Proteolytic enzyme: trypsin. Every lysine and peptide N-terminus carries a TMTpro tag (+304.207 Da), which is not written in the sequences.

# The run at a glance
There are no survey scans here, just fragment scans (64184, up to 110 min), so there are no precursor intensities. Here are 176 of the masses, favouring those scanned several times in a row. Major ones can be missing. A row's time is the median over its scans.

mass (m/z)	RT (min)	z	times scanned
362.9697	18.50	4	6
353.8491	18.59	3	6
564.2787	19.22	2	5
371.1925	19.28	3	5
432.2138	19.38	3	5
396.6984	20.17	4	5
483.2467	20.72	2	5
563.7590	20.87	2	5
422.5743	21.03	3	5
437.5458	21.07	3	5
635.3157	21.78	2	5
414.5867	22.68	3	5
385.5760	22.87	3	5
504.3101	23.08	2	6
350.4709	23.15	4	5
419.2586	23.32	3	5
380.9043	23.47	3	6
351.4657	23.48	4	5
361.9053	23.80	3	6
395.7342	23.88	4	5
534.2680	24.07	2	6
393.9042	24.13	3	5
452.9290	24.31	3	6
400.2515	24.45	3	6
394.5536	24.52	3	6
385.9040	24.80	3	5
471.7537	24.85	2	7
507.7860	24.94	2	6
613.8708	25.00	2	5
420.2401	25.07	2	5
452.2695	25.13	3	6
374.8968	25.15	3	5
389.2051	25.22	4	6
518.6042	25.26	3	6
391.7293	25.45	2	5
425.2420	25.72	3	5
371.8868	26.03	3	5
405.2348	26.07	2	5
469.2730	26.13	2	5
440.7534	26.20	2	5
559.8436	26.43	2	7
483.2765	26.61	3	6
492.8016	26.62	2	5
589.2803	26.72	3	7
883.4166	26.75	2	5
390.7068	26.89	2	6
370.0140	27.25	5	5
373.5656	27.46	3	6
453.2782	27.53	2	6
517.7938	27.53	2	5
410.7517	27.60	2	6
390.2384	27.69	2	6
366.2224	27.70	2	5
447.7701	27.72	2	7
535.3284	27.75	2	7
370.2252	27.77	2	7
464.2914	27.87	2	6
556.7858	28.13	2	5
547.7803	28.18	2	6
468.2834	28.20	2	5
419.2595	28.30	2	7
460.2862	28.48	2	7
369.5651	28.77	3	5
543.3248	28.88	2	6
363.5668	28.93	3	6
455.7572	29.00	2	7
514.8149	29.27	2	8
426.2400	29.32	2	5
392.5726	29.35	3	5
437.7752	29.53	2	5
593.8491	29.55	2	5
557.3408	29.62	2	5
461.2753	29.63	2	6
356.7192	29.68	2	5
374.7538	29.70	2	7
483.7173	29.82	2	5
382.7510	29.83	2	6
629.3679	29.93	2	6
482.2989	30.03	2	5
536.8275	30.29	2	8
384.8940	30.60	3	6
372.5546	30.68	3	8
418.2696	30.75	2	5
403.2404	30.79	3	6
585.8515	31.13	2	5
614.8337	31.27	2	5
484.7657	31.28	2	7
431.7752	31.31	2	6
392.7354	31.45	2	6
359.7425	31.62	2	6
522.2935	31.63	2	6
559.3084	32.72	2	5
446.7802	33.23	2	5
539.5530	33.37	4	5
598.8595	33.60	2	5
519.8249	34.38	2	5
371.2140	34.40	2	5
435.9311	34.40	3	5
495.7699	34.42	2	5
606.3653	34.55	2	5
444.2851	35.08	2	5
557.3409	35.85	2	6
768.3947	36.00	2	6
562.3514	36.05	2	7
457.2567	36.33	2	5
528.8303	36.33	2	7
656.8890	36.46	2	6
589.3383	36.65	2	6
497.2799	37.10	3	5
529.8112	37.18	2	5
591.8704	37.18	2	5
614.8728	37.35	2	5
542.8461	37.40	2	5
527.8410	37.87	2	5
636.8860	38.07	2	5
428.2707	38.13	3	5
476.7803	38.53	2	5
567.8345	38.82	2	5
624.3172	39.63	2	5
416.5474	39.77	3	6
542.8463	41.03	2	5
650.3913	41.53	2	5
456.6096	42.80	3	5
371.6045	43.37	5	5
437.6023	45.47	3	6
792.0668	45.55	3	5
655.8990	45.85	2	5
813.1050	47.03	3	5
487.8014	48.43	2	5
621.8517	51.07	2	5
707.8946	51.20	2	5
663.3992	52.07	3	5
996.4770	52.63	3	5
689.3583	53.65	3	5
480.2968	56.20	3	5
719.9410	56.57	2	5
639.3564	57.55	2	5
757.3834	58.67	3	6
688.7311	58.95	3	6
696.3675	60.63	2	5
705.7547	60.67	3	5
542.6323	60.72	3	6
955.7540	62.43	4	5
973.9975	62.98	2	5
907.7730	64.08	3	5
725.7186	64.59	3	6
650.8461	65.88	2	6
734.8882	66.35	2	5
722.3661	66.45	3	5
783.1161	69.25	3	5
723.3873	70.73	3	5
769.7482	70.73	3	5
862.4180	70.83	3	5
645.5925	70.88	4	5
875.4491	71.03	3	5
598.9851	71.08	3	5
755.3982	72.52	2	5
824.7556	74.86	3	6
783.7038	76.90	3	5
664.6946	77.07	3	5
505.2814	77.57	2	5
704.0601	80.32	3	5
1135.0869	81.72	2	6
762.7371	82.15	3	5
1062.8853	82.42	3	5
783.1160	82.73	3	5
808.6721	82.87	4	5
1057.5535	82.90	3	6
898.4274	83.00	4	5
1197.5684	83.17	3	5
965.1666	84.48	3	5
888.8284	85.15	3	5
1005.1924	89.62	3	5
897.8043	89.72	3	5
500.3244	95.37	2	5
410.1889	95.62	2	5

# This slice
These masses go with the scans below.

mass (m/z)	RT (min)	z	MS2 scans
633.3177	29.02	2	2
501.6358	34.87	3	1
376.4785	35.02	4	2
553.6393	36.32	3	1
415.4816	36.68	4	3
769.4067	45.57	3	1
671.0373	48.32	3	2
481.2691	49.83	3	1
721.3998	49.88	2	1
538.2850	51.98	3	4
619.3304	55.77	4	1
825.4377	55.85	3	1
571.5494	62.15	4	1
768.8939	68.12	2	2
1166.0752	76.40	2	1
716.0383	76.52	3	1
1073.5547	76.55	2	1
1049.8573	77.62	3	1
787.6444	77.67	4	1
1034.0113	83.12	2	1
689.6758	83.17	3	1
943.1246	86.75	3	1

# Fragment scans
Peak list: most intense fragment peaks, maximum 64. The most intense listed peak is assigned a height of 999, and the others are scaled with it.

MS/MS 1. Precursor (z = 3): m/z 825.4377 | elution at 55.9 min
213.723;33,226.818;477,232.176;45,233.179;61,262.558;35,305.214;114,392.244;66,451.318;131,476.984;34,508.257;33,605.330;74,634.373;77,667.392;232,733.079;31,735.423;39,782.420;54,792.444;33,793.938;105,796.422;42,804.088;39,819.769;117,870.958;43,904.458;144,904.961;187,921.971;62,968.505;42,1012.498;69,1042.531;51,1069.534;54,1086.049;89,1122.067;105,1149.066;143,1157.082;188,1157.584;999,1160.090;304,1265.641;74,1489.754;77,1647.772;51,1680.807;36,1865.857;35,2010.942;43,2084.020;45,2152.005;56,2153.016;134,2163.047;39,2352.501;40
Fragment ions:
* 451.32 = y1 +K
* 667.39 = y3 +SE
* 782.42 = y4 +D
* 1012.50 = y6 +ET
* 1069.53 = y7 +G
* 1265.64 = y9 +PV
* 392.24 = b1 +S
* 634.37 = b3 +LE
* 735.42 = b4 +T
* 792.44 = b5 +G
* 605.33 = b8(2+) +NFR
* 796.42 = b12(2+)
* 904.46 = b14(2+) +TD
* 819.77 = parent-NH3(3+)
* 305.21 = tag ion
* 904.96 = b14(2+) 13C
Shortlist:
- SLETGNFRPVGETDSEK [high, 99%]

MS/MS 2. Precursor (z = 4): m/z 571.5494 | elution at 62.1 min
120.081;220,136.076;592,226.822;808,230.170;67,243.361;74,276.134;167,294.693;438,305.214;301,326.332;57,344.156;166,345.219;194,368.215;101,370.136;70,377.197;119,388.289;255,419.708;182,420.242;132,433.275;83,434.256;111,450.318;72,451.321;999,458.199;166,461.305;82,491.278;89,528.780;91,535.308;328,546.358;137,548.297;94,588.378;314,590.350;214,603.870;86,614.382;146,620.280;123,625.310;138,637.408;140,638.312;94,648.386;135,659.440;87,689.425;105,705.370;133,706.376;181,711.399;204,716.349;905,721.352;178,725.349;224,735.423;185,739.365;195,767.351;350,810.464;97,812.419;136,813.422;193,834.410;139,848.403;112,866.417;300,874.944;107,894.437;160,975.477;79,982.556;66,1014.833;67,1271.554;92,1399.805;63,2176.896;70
Fragment ions:
* 451.32 = y1 +K
* 588.38 = y2 +H
* 294.69 = y2(2+)
* 689.43 = y3 +T
* 345.22 = y3(2+)
* 625.31 = y7(2+)
* 725.35 = y9(2+) +EA
* 874.94 = y12(2+) +ISV
* 434.26 = b1 +E
* 535.31 = b2 +T
* 648.39 = b3 +I
* 735.42 = b4 +S
* 716.35 = y9-H2O(2+)
* 136.08 = imm Y
* 305.21 = tag ion
Shortlist:
- ETISVEAPYDYTHK with a sodium ion in place of a proton (+21.982 Da); the site is not settled [fairly high, 90%]

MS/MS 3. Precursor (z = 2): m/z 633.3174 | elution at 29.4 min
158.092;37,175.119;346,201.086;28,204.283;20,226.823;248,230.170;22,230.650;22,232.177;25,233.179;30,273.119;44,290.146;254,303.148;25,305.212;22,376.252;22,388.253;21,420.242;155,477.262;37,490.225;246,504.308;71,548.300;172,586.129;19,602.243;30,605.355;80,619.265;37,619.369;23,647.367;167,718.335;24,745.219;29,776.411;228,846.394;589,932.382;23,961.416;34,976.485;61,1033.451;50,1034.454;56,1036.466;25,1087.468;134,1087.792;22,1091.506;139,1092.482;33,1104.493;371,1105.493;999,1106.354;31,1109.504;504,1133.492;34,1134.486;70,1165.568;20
Fragment ions:
* 175.12 = y1 +R
* 290.15 = y2 +D
* 490.23 = y4 +AE
* 619.27 = y5 +E
* 718.34 = y6 +V
* 846.39 = y8 +GA
* 420.24 = b1 +D
* 477.26 = b2 +G
* 548.30 = b3 +A
* 647.37 = b4 +V
* 776.41 = b5 +E
* 976.49 = b7 +AE
* 158.09 = y1-NH3
* 273.12 = y2-NH3
* 602.24 = y5-NH3
* 619.37 = a4
* 201.09 = int EA
* 305.21 = tag ion
Shortlist:
- DGAVEAEDR [high, 99%]

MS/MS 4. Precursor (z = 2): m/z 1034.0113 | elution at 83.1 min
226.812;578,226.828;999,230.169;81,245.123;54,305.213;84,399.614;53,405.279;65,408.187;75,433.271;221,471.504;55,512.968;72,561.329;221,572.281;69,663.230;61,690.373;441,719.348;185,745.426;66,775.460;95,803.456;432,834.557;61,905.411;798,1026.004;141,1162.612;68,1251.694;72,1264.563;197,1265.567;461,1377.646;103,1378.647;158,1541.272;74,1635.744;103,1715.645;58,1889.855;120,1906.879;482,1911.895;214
Fragment ions:
* 572.28 = y4
* 719.35 = y5 +F
* 905.41 = y7 +GE
* 1264.56 = y10 +PFD
* 1377.65 = y11 +L
* 433.27 = b1 +Q
* 561.33 = b2 +Q
* 690.37 = b3 +E
* 803.46 = b4 +L
* 1162.61 = b7 +PFD
* 245.12 = y2-NH3
* 408.19 = y3-NH3
* 405.28 = a1
* 775.46 = a4
* 305.21 = tag ion
* 1378.65 = y11 13C
Shortlist:
- QQELPFDGEFFYSR [high, 99%]

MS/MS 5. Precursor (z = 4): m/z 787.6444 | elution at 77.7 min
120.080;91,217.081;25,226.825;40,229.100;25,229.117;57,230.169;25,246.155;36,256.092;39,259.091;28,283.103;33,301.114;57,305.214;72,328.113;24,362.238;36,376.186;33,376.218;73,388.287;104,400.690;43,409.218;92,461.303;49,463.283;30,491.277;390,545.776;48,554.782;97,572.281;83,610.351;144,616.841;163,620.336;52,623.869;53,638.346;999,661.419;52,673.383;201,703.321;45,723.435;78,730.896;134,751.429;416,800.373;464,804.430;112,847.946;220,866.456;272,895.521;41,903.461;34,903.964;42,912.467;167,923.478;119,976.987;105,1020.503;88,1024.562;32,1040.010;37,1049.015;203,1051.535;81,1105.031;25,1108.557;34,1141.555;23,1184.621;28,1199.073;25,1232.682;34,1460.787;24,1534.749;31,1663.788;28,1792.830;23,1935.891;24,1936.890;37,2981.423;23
Fragment ions:
* 246.16 = y2 +AR
* 409.22 = y3 +Y
* 572.28 = y4 +Y
* 703.32 = y5 +M
* 800.37 = y6 +P
* 400.69 = y6(2+)
* 1232.68 = y7 +K
* 616.84 = y7(2+)
* 673.38 = y8(2+) +I
* 1460.79 = y9 +D
* 730.90 = y9(2+)
* 804.43 = y10(2+) +F
* 847.95 = y11(2+) +S
* 912.47 = y12(2+) +E
* 976.99 = y13(2+) +E
* 1020.50 = y14(2+) +S
* 1049.02 = y15(2+) +G
* 1141.56 = y17(2+) +GQ
* 1199.07 = y18(2+) +D
* 362.24 = b1 +G
* 491.28 = b2 +E
* 638.35 = b3 +F
* 751.43 = b4 +I
* 866.46 = b5 +D
* 923.48 = b6 +G
* 1051.54 = b7 +Q
* 1108.56 = b8 +G
* 903.46 = y12-H2O(2+)
* 1040.01 = y15-H2O(2+)
* 620.34 = b3-H2O
* 463.28 = a2
* 610.35 = a3
* 723.44 = a4
* 217.08 = int SE
* 229.10 = int PM
* 229.12 = int ID
* 259.09 = int EE
* 301.11 = int DGQ
* 376.19 = int FID
* 661.42 = int DIK
* 120.08 = imm F
* 305.21 = tag ion
* 903.96 = y12-H2O(2+) 13C
Shortlist:
- GEFIDGQGSEESFDIKPMYYAR [high, 99%]

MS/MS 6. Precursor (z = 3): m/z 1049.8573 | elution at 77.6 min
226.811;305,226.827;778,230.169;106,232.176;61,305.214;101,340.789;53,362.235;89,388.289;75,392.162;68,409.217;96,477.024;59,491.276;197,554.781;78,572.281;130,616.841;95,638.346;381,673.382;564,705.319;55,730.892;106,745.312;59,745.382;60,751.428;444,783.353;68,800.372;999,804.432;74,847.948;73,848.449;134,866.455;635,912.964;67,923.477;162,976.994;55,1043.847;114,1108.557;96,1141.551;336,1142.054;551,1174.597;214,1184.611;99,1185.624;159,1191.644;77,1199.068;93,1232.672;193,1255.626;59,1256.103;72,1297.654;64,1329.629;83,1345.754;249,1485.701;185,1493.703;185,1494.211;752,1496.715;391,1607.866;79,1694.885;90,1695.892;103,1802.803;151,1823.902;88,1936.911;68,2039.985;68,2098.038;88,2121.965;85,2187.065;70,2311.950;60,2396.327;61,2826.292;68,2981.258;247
The same neutral mass as scan 5, at another charge and at about the same time. The peaks in common include scan 5's y7(2+), y8(2+), y9(2+), y10(2+), y11(2+), y13(2+), y17(2+) and y18(2+).
Fragment ions:
* 409.22 = y3 +YAR
* 572.28 = y4 +Y
* 800.37 = y6 +PM
* 1232.67 = y7 +K
* 616.84 = y7(2+)
* 1345.75 = y8 +I
* 673.38 = y8(2+)
* 730.89 = y9(2+) +D
* 1607.87 = y10 +F
* 804.43 = y10(2+)
* 1694.89 = y11 +S
* 847.95 = y11(2+)
* 976.99 = y13(2+) +EE
* 2039.99 = y14 +S
* 1141.55 = y17(2+) +GQG
* 1199.07 = y18(2+) +D
* 362.24 = b1 +G
* 491.28 = b2 +E
* 638.35 = b3 +F
* 751.43 = b4 +I
* 866.46 = b5 +D
* 923.48 = b6 +G
* 1108.56 = b8 +QG
* 1802.80 = b14
* 1174.60 = b16(2+) +IK
* 783.35 = y6-NH3
* 848.45 = b5-H2O
* 1043.85 = parent-H2O(3+)
* 392.16 = int PMY
* 305.21 = tag ion
* 1142.05 = y17(2+) 13C
* 1695.89 = y11 13C
Shortlist:
- GEFIDGQGSEESFDIKPMYYAR [high, 99%]

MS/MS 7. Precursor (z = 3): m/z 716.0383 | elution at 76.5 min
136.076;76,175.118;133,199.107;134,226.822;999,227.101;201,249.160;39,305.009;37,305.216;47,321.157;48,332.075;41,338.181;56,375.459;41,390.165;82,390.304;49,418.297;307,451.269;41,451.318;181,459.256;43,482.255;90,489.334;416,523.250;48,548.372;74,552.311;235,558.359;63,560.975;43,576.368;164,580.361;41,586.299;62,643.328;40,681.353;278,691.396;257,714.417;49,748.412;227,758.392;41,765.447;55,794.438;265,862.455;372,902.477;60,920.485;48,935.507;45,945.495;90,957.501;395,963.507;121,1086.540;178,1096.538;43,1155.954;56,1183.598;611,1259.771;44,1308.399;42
Fragment ions:
* 175.12 = y1 +R
* 338.18 = y2 +Y
* 451.27 = y3 +L
* 552.31 = y4 +T
* 681.35 = y5 +E
* 794.44 = y6 +L
* 957.50 = y7 +Y
* 1086.54 = y8 +E
* 1183.60 = y9 +P
* 418.30 = b1 +L
* 489.33 = b2 +A
* 576.37 = b3 +S
* 691.40 = b4 +D
* 748.41 = b5 +G
* 862.46 = b6 +N
* 963.51 = b7 +T
* 321.16 = y2-NH3
* 558.36 = b3-H2O
* 945.50 = b7-H2O
* 390.30 = a1
* 548.37 = a3
* 935.51 = a7
* 199.11 = int TP
* 227.10 = int PE
* 390.17 = int PEY
* 136.08 = imm Y
* 305.22 = tag ion
Shortlist:
- LASDGNTPEYLETLYR [high, 99%]

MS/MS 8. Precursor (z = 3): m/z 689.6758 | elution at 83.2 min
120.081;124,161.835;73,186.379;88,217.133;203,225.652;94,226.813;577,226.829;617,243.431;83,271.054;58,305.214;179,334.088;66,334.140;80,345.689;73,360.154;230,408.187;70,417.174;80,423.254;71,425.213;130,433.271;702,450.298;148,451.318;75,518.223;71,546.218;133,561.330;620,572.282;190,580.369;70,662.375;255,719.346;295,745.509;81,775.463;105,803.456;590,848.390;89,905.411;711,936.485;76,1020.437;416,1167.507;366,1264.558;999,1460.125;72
The same neutral mass as scan 4, in a different charge state and at about the same time. Recurring here: scan 4's b1, b2, b4, y4, y5, y7 and y10.
Fragment ions:
* 425.21 = y3 +YSR
* 572.28 = y4 +F
* 719.35 = y5 +F
* 848.39 = y6 +E
* 905.41 = y7 +G
* 1020.44 = y8 +D
* 1167.51 = y9 +F
* 1264.56 = y10 +P
* 433.27 = b1 +Q
* 561.33 = b2 +Q
* 803.46 = b4 +EL
* 408.19 = y3-NH3
* 662.38 = a3
* 775.46 = a4
* 334.14 = int GEF
* 360.15 = int PFD
* 417.17 = int PFDG
* 546.22 = int PFDGE
* 120.08 = imm F
* 305.21 = tag ion
Shortlist:
- QQELPFDGEFFYSR [high, 99%]

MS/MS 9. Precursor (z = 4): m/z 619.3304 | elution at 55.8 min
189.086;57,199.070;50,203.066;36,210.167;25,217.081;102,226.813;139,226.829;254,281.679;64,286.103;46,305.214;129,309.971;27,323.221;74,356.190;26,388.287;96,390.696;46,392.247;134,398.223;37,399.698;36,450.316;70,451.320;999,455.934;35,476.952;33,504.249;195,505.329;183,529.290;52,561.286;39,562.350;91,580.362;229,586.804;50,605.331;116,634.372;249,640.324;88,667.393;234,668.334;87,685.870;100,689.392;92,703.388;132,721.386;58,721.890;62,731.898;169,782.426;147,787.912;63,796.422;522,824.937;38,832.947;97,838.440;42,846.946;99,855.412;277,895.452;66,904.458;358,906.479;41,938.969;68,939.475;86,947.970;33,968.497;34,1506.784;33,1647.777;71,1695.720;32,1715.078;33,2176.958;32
Same neutral mass as scan 1, at another charge and at about the same time. Recurring here: scan 1's b1, b3, b8(2+), b12(2+), b14(2+), y1, y3 and y4.
Fragment ions:
* 451.32 = y1 +K
* 580.36 = y2 +E
* 667.39 = y3 +S
* 782.43 = y4 +D
* 392.25 = b1 +S
* 505.33 = b2 +L
* 634.37 = b3 +E
* 906.48 = b6 +TGN
* 605.33 = b8(2+) +FR
* 703.39 = b10(2+) +PV
* 731.90 = b11(2+) +G
* 796.42 = b12(2+) +E
* 846.95 = b13(2+) +T
* 904.46 = b14(2+) +D
* 947.97 = b15(2+) +S
* 562.35 = y2-H2O
* 281.68 = y2-H2O(2+)
* 787.91 = b12-NH3(2+)
* 838.44 = b13-NH3(2+)
* 895.45 = b14-H2O(2+)
* 938.97 = b15-H2O(2+)
* 189.09 = int TD-CO
* 199.07 = int TD-H2O
* 203.07 = int DS
* 217.08 = int TD
* 305.21 = tag ion
* 939.48 = b15-H2O(2+) 13C
Shortlist:
- SLETGNFRPVGETDSEK [high, 99%]

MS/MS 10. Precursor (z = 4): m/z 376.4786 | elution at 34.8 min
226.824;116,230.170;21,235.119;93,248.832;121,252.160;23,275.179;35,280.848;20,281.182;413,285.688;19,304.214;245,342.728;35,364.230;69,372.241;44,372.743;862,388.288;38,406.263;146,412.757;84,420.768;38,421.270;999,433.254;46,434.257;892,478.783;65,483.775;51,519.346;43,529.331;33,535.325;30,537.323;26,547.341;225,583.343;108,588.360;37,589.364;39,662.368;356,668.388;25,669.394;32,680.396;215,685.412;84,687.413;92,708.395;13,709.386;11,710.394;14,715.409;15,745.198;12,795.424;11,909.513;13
Fragment ions:
* 304.21 = y2(2+) +KR
* 372.74 = y3(2+) +H
* 248.83 = y3(3+)
* 421.27 = y4(2+) +P
* 281.18 = y4(3+)
* 478.78 = y5(2+) +D
* 535.33 = y6(2+) +L
* 434.26 = b1 +E
* 547.34 = b2 +L
* 662.37 = b3 +D
* 364.23 = y3-NH3(2+)
* 412.76 = y4-NH3(2+)
* 529.33 = b2-H2O
* 406.26 = a1
* 519.35 = a2
* 235.12 = int PH
Shortlist:
- ELDPHKR [high, 98%]

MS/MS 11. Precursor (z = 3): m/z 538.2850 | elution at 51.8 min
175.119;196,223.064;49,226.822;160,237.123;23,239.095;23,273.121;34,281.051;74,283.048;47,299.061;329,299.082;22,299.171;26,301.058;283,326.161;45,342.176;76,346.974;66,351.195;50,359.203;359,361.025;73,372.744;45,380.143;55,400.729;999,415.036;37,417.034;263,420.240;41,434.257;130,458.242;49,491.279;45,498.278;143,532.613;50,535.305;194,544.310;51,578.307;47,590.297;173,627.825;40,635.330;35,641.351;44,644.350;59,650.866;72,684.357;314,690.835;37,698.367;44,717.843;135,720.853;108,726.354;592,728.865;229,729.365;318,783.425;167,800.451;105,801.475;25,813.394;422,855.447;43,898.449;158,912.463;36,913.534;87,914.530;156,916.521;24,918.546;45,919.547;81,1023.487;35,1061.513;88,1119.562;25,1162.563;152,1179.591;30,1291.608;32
Fragment ions:
* 175.12 = y1 +R
* 359.20 = y3 +PS
* 351.20 = y5(2+) +WR
* 800.45 = y6 +V
* 400.73 = y6(2+)
* 458.24 = y7(2+) +D
* 1179.59 = y9 +TY
* 590.30 = y9(2+)
* 434.26 = b1 +E
* 535.31 = b2 +T
* 698.37 = b3 +Y
* 813.39 = b4 +D
* 912.46 = b5 +V
* 627.83 = b7(2+) +WR
* 342.18 = y3-NH3
* 498.28 = y4-NH3
* 684.36 = y5-NH3
* 783.43 = y6-NH3
* 898.45 = y7-NH3
* 1061.51 = y8-NH3
* 1162.56 = y9-NH3
* 532.61 = parent-NH3(3+)
* 380.14 = int TYD
Shortlist:
- ETYDVWRPSR [high, 99%]

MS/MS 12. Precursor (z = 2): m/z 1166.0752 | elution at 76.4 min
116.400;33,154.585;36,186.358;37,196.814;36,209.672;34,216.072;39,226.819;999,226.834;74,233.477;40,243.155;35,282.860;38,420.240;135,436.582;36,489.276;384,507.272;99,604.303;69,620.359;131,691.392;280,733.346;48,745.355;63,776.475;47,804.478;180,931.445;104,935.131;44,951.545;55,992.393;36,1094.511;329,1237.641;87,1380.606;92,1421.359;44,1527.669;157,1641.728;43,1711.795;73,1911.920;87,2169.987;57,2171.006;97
Fragment ions:
* 489.28 = y5
* 604.30 = y6 +D
* 733.35 = y7 +E
* 931.45 = y9 +PT
* 1094.51 = y10 +Y
* 1380.61 = y13 +GND
* 1527.67 = y14 +F
* 1711.80 = y16 +AI
* 1911.92 = y18 +SL
* 420.24 = b1 +D
* 507.27 = b2 +S
* 620.36 = b3 +L
* 691.39 = b4 +A
* 804.48 = b5 +I
* 951.55 = b6 +F
* 1237.64 = b9 +GND
Shortlist:
- DSLAIFGNDYPTEDGTGVR [high, 99%]

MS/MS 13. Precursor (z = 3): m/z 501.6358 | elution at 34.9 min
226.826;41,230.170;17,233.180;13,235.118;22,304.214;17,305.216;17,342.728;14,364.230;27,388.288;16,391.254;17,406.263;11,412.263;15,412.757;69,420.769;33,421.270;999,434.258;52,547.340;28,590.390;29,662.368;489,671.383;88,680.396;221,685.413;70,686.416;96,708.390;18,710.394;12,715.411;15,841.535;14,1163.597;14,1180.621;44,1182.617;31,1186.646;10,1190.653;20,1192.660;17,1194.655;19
Same neutral mass as scan 10, in a different charge state and at about the same time. Recurring here: that scan's b1, b2, b3, y2(2+) and y4(2+).
Fragment ions:
* 304.21 = y2(2+) +KR
* 841.54 = y4 +PH
* 421.27 = y4(2+)
* 434.26 = b1 +E
* 547.34 = b2 +L
* 662.37 = b3 +D
* 590.39 = y2-NH3
* 364.23 = y3-NH3(2+)
* 412.76 = y4-NH3(2+)
* 406.26 = a1
* 235.12 = int PH
* 305.22 = tag ion
Shortlist:
- ELDPHKR [fairly high, 90%]

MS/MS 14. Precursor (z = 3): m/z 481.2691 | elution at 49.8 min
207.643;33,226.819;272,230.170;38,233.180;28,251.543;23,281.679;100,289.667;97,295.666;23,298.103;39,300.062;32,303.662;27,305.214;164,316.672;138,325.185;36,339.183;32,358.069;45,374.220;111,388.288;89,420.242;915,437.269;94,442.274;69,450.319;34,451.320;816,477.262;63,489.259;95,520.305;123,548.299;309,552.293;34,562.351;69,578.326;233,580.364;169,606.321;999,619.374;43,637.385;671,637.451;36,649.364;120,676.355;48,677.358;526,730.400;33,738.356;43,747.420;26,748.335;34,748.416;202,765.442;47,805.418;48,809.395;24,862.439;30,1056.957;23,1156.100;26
Fragment ions:
* 451.32 = y1 +K
* 580.36 = y2 +E
* 637.39 = y3 +G
* 765.44 = y4 +Q
* 420.24 = b1 +D
* 606.32 = b2 +W
* 677.36 = b3 +A
* 805.42 = b4 +Q
* 862.44 = b5 +G
* 562.35 = y2-H2O
* 281.68 = y2-H2O(2+)
* 619.37 = y3-H2O
* 748.42 = y4-NH3
* 374.22 = y4-H2O(2+)
* 578.33 = a2
* 649.36 = a3
* 305.21 = tag ion
Shortlist:
- DWAQGEK [high, 99%]

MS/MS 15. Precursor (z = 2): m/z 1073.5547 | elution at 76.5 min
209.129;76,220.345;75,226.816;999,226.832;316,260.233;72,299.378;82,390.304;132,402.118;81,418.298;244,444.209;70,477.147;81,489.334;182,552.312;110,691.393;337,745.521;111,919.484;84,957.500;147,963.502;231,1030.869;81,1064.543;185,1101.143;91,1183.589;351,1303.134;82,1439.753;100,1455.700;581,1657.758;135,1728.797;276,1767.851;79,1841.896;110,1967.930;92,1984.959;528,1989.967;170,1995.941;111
Same neutral mass as scan 7, in a different charge state and at about the same time. Shared peaks include scan 7's b1, b2, b4, b7, y4, y7 and y9.
Fragment ions:
* 552.31 = y4
* 957.50 = y7 +YLE
* 1183.59 = y9 +PE
* 1455.70 = y12 +GNT
* 1657.76 = y14 +SD
* 1728.80 = y15 +A
* 418.30 = b1 +L
* 489.33 = b2 +A
* 691.39 = b4 +SD
* 963.50 = b7 +GNT
* 390.30 = a1
* 1064.54 = parent-H2O(2+)
Shortlist:
- LASDGNTPEYLETLYR [fairly high, 90%]

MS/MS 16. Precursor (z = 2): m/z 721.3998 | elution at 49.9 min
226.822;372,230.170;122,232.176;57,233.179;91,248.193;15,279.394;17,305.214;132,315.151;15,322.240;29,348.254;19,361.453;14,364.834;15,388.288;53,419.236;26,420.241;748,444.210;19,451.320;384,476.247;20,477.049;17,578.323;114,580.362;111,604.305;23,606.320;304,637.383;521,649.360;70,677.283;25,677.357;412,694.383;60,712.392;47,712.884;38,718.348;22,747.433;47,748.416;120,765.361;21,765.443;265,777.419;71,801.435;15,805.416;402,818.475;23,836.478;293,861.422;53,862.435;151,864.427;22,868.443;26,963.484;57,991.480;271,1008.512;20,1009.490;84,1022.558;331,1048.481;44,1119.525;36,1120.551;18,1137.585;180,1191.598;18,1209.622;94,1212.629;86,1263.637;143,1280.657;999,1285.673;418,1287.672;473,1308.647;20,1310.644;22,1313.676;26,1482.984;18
The same neutral mass as scan 14, in a different charge state and at about the same time. The peaks in common include scan 14's b2, b3, b4, b5, y1, y2, y3 and y4.
Fragment ions:
* 451.32 = y1 +K
* 580.36 = y2 +E
* 637.38 = y3 +G
* 765.44 = y4 +Q
* 836.48 = y5 +A
* 1022.56 = y6 +W
* 420.24 = b1 +D
* 606.32 = b2 +W
* 677.36 = b3 +A
* 805.42 = b4 +Q
* 862.44 = b5 +G
* 991.48 = b6 +E
* 747.43 = y4-H2O
* 748.42 = y4-NH3
* 818.48 = y5-H2O
* 578.32 = a2
* 649.36 = a3
* 777.42 = a4
* 963.48 = a6
* 712.39 = parent-H2O(2+)
* 712.88 = parent-NH3(2+)
* 305.21 = tag ion
Shortlist:
- DWAQGEK [high, 99%]

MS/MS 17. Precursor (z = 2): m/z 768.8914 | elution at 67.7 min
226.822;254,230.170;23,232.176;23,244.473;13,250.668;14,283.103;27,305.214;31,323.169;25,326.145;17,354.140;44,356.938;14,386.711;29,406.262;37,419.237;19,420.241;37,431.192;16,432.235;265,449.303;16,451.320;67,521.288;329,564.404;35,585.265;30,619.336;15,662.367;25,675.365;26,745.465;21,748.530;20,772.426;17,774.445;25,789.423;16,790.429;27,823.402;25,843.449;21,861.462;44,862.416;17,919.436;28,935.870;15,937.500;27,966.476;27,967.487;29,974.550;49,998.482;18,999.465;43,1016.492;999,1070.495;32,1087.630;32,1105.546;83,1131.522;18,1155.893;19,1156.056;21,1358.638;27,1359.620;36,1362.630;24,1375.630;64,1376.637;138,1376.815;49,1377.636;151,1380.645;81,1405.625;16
Fragment ions:
* 432.24 = y3 +WAR
* 862.42 = y7
* 919.44 = y8 +G
* 1016.49 = y9 +P
* 1131.52 = y10 +D
* 406.26 = b1 +T
* 521.29 = b2 +D
* 675.37 = b4 +PG
* 772.43 = b5 +P
* 843.45 = b6 +A
* 1105.55 = b8 +FD
* 998.48 = y9-H2O
* 999.47 = y9-NH3
* 323.17 = int PGPA
* 431.19 = int PAFD
* 585.27 = int PGPAFD
* 305.21 = tag ion
Shortlist:
- TDPGPAFDWAR [high, 99%]

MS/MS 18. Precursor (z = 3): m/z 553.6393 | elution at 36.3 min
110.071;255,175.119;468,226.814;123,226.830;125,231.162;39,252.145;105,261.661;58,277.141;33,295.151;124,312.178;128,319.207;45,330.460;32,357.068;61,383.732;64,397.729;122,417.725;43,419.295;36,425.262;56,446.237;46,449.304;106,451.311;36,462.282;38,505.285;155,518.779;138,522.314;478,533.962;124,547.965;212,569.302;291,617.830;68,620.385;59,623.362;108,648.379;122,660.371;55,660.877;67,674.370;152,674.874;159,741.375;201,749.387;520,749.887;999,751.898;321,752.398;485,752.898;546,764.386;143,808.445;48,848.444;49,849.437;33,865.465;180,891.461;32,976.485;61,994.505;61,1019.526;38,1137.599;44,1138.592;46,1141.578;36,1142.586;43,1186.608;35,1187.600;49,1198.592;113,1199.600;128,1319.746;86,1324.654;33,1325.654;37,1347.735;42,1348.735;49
Fragment ions:
* 175.12 = y1 +R
* 312.18 = y2 +H
* 425.26 = y3 +L
* 522.31 = y4 +P
* 261.66 = y4(2+)
* 623.36 = y5 +T
* 808.45 = y7 +GQ
* 865.47 = y8 +G
* 994.51 = y9 +E
* 1141.58 = y10 +F
* 1198.59 = y11 +G
* 231.16 = b1(2+) +R
* 397.73 = b4(2+) +GFE
* 518.78 = b7(2+) +GGQ
* 1137.60 = b8 +T
* 569.30 = b8(2+)
* 617.83 = b9(2+) +P
* 1347.74 = b10 +L
* 674.37 = b10(2+)
* 295.15 = y2-NH3
* 505.29 = y4-NH3
* 848.44 = y8-NH3
* 648.38 = b3-NH3
* 417.73 = b5-NH3(2+)
* 891.46 = b6-NH3
* 446.24 = b6-NH3(2+)
* 1019.53 = b7-NH3
* 1319.75 = a10
* 547.97 = parent-NH3(3+)
* 110.07 = imm H
* 674.87 = b10(2+) 13C
* 1142.59 = y10 13C
* 1199.60 = y11 13C
* 1348.74 = b10 13C
Shortlist:
- RGFEGGQTPLHR [high, 99%]

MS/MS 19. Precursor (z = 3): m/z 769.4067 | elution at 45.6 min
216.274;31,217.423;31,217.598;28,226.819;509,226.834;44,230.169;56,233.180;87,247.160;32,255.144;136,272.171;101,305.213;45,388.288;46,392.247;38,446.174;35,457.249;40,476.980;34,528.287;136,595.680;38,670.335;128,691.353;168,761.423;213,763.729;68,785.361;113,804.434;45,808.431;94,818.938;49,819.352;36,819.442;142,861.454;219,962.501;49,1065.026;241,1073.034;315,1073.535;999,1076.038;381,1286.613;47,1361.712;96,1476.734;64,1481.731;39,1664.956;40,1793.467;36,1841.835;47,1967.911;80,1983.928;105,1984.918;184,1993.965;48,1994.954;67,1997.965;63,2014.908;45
Fragment ions:
* 272.17 = y2 +PR
* 457.25 = y4 +GQ
* 528.29 = y5 +A
* 691.35 = y6 +Y
* 804.43 = y7 +I
* 861.45 = y8 +G
* 761.42 = y11(2+) +NNK
* 818.94 = y12(2+) +D
* 392.25 = b1 +S
* 670.34 = b3 +YD
* 785.36 = b4 +D
* 808.43 = b9(2+)
* 255.14 = y2-NH3
* 763.73 = parent-NH3(3+)
* 305.21 = tag ion
Shortlist:
- SYDDNNKGIYAGQPR [high, 99%]

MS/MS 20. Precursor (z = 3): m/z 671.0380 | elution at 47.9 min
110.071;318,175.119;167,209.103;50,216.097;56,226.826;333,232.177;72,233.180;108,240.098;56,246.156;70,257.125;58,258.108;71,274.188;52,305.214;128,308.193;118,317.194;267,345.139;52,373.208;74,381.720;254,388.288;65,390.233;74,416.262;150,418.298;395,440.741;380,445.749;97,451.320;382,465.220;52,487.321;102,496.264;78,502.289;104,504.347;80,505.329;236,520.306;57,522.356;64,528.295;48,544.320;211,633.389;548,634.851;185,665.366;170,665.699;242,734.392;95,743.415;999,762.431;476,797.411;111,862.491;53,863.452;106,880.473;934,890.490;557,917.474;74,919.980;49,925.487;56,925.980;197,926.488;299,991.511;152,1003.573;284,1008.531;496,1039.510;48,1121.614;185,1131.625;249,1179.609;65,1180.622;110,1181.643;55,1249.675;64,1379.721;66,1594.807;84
Fragment ions:
* 175.12 = y1 +R
* 246.16 = y2 +A
* 317.19 = y3 +A
* 416.26 = y4 +V
* 544.32 = y5 +Q
* 743.42 = y7 +AQ
* 880.47 = y8 +H
* 440.74 = y8(2+)
* 1008.53 = y9 +Q
* 1121.61 = y10 +L
* 1249.68 = y11 +Q
* 797.41 = y14(2+) +SQE
* 418.30 = b1 +L
* 505.33 = b2 +S
* 633.39 = b3 +Q
* 762.43 = b4 +E
* 890.49 = b5 +Q
* 1003.57 = b6 +L
* 1131.63 = b7 +Q
* 634.85 = b8(2+) +H
* 734.39 = b10(2+) +AQ
* 863.45 = y8-NH3
* 991.51 = y9-NH3
* 487.32 = b2-H2O
* 862.49 = a5
* 665.37 = parent-NH3(3+)
* 209.10 = int HA
* 216.10 = int SQ
* 240.10 = int QE-H2O
* 257.13 = int QQ
* 258.11 = int QE
* 345.14 = int SQE
* 465.22 = int QHAQ
* 110.07 = imm H
* 305.21 = tag ion
* 665.70 = parent-NH3(3+) 13C
Shortlist:
- LSQEQLQHAQQVAAR [high, 99%]

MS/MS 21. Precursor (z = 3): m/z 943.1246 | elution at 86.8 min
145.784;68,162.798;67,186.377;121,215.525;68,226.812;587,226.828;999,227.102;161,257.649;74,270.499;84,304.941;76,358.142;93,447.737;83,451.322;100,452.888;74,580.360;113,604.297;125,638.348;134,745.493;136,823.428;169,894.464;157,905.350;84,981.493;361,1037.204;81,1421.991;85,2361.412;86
Fragment ions:
* 451.32 = y1 +K
* 580.36 = y2 +E
* 638.35 = b3 +DAF
* 823.43 = b5 +GQ
* 894.46 = b6 +A
* 981.49 = b7 +S
* 358.14 = int PEM
Shortlist:
- DAFGQASPEMAQFVDM(ox)MAEK [low, 40%]
- DAFGQASPEMAQFVDMM(ox)AEK [very low, 30%]
- DAFGQASPEM(ox)AQFVDMMAEK [very low, 15%]

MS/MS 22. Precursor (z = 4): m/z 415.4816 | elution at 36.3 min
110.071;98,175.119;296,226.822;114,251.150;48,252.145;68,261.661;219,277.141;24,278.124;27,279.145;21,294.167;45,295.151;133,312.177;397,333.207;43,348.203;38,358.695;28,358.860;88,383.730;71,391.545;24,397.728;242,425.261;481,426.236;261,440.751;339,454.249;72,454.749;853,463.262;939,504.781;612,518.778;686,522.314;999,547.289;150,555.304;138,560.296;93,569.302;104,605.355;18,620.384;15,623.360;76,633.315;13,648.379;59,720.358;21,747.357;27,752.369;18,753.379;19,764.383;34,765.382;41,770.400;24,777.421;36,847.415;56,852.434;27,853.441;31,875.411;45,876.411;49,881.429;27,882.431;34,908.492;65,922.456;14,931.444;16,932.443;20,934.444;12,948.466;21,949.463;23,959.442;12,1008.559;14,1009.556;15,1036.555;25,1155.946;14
Same neutral mass as scan 18, in a different charge state and at about the same time. Recurring here: that scan's b7(2+), b8(2+), y1, y2, y3, y4, y4(2+) and y5.
Fragment ions:
* 175.12 = y1 +R
* 312.18 = y2 +H
* 425.26 = y3 +L
* 522.31 = y4 +P
* 261.66 = y4(2+)
* 623.36 = y5 +T
* 333.21 = b3(2+) +RGF
* 397.73 = b4(2+) +E
* 426.24 = b5(2+) +G
* 908.49 = b6 +G
* 454.75 = b6(2+)
* 1036.56 = b7 +Q
* 518.78 = b7(2+)
* 569.30 = b8(2+) +T
* 294.17 = y2-H2O
* 295.15 = y2-NH3
* 605.36 = y5-H2O
* 648.38 = b3-NH3
* 777.42 = b4-NH3
* 560.30 = b8-H2O(2+)
* 1008.56 = a7
* 251.15 = int LH
* 348.20 = int PLH
* 110.07 = imm H
* 1009.56 = a7 13C
Shortlist:
- RGFEGGQTPLHR [high, 99%]

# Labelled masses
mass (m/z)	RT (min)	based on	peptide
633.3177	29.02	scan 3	DGAVEAEDR
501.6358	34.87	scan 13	ELDPHKR
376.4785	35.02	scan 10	ELDPHKR
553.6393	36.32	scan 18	RGFEGGQTPLHR
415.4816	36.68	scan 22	RGFEGGQTPLHR
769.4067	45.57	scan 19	SYDDNNKGIYAGQPR
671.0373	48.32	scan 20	LSQEQLQHAQQVAAR
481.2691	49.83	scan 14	DWAQGEK
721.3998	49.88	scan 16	DWAQGEK
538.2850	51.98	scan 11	ETYDVWRPSR
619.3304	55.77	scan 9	SLETGNFRPVGETDSEK
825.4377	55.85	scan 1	SLETGNFRPVGETDSEK
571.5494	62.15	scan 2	ETISVEAPYDYTHK + a sodium ion in place of a proton (+21.982 Da) (site open)
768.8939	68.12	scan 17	TDPGPAFDWAR
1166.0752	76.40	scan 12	DSLAIFGNDYPTEDGTGVR
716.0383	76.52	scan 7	LASDGNTPEYLETLYR
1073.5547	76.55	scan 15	LASDGNTPEYLETLYR
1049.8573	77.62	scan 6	GEFIDGQGSEESFDIKPMYYAR
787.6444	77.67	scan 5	GEFIDGQGSEESFDIKPMYYAR
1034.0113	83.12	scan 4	QQELPFDGEFFYSR
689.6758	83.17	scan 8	QQELPFDGEFFYSR
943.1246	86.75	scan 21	DAFGQASPEMAQFVDM(ox)MAEK (site uncertain)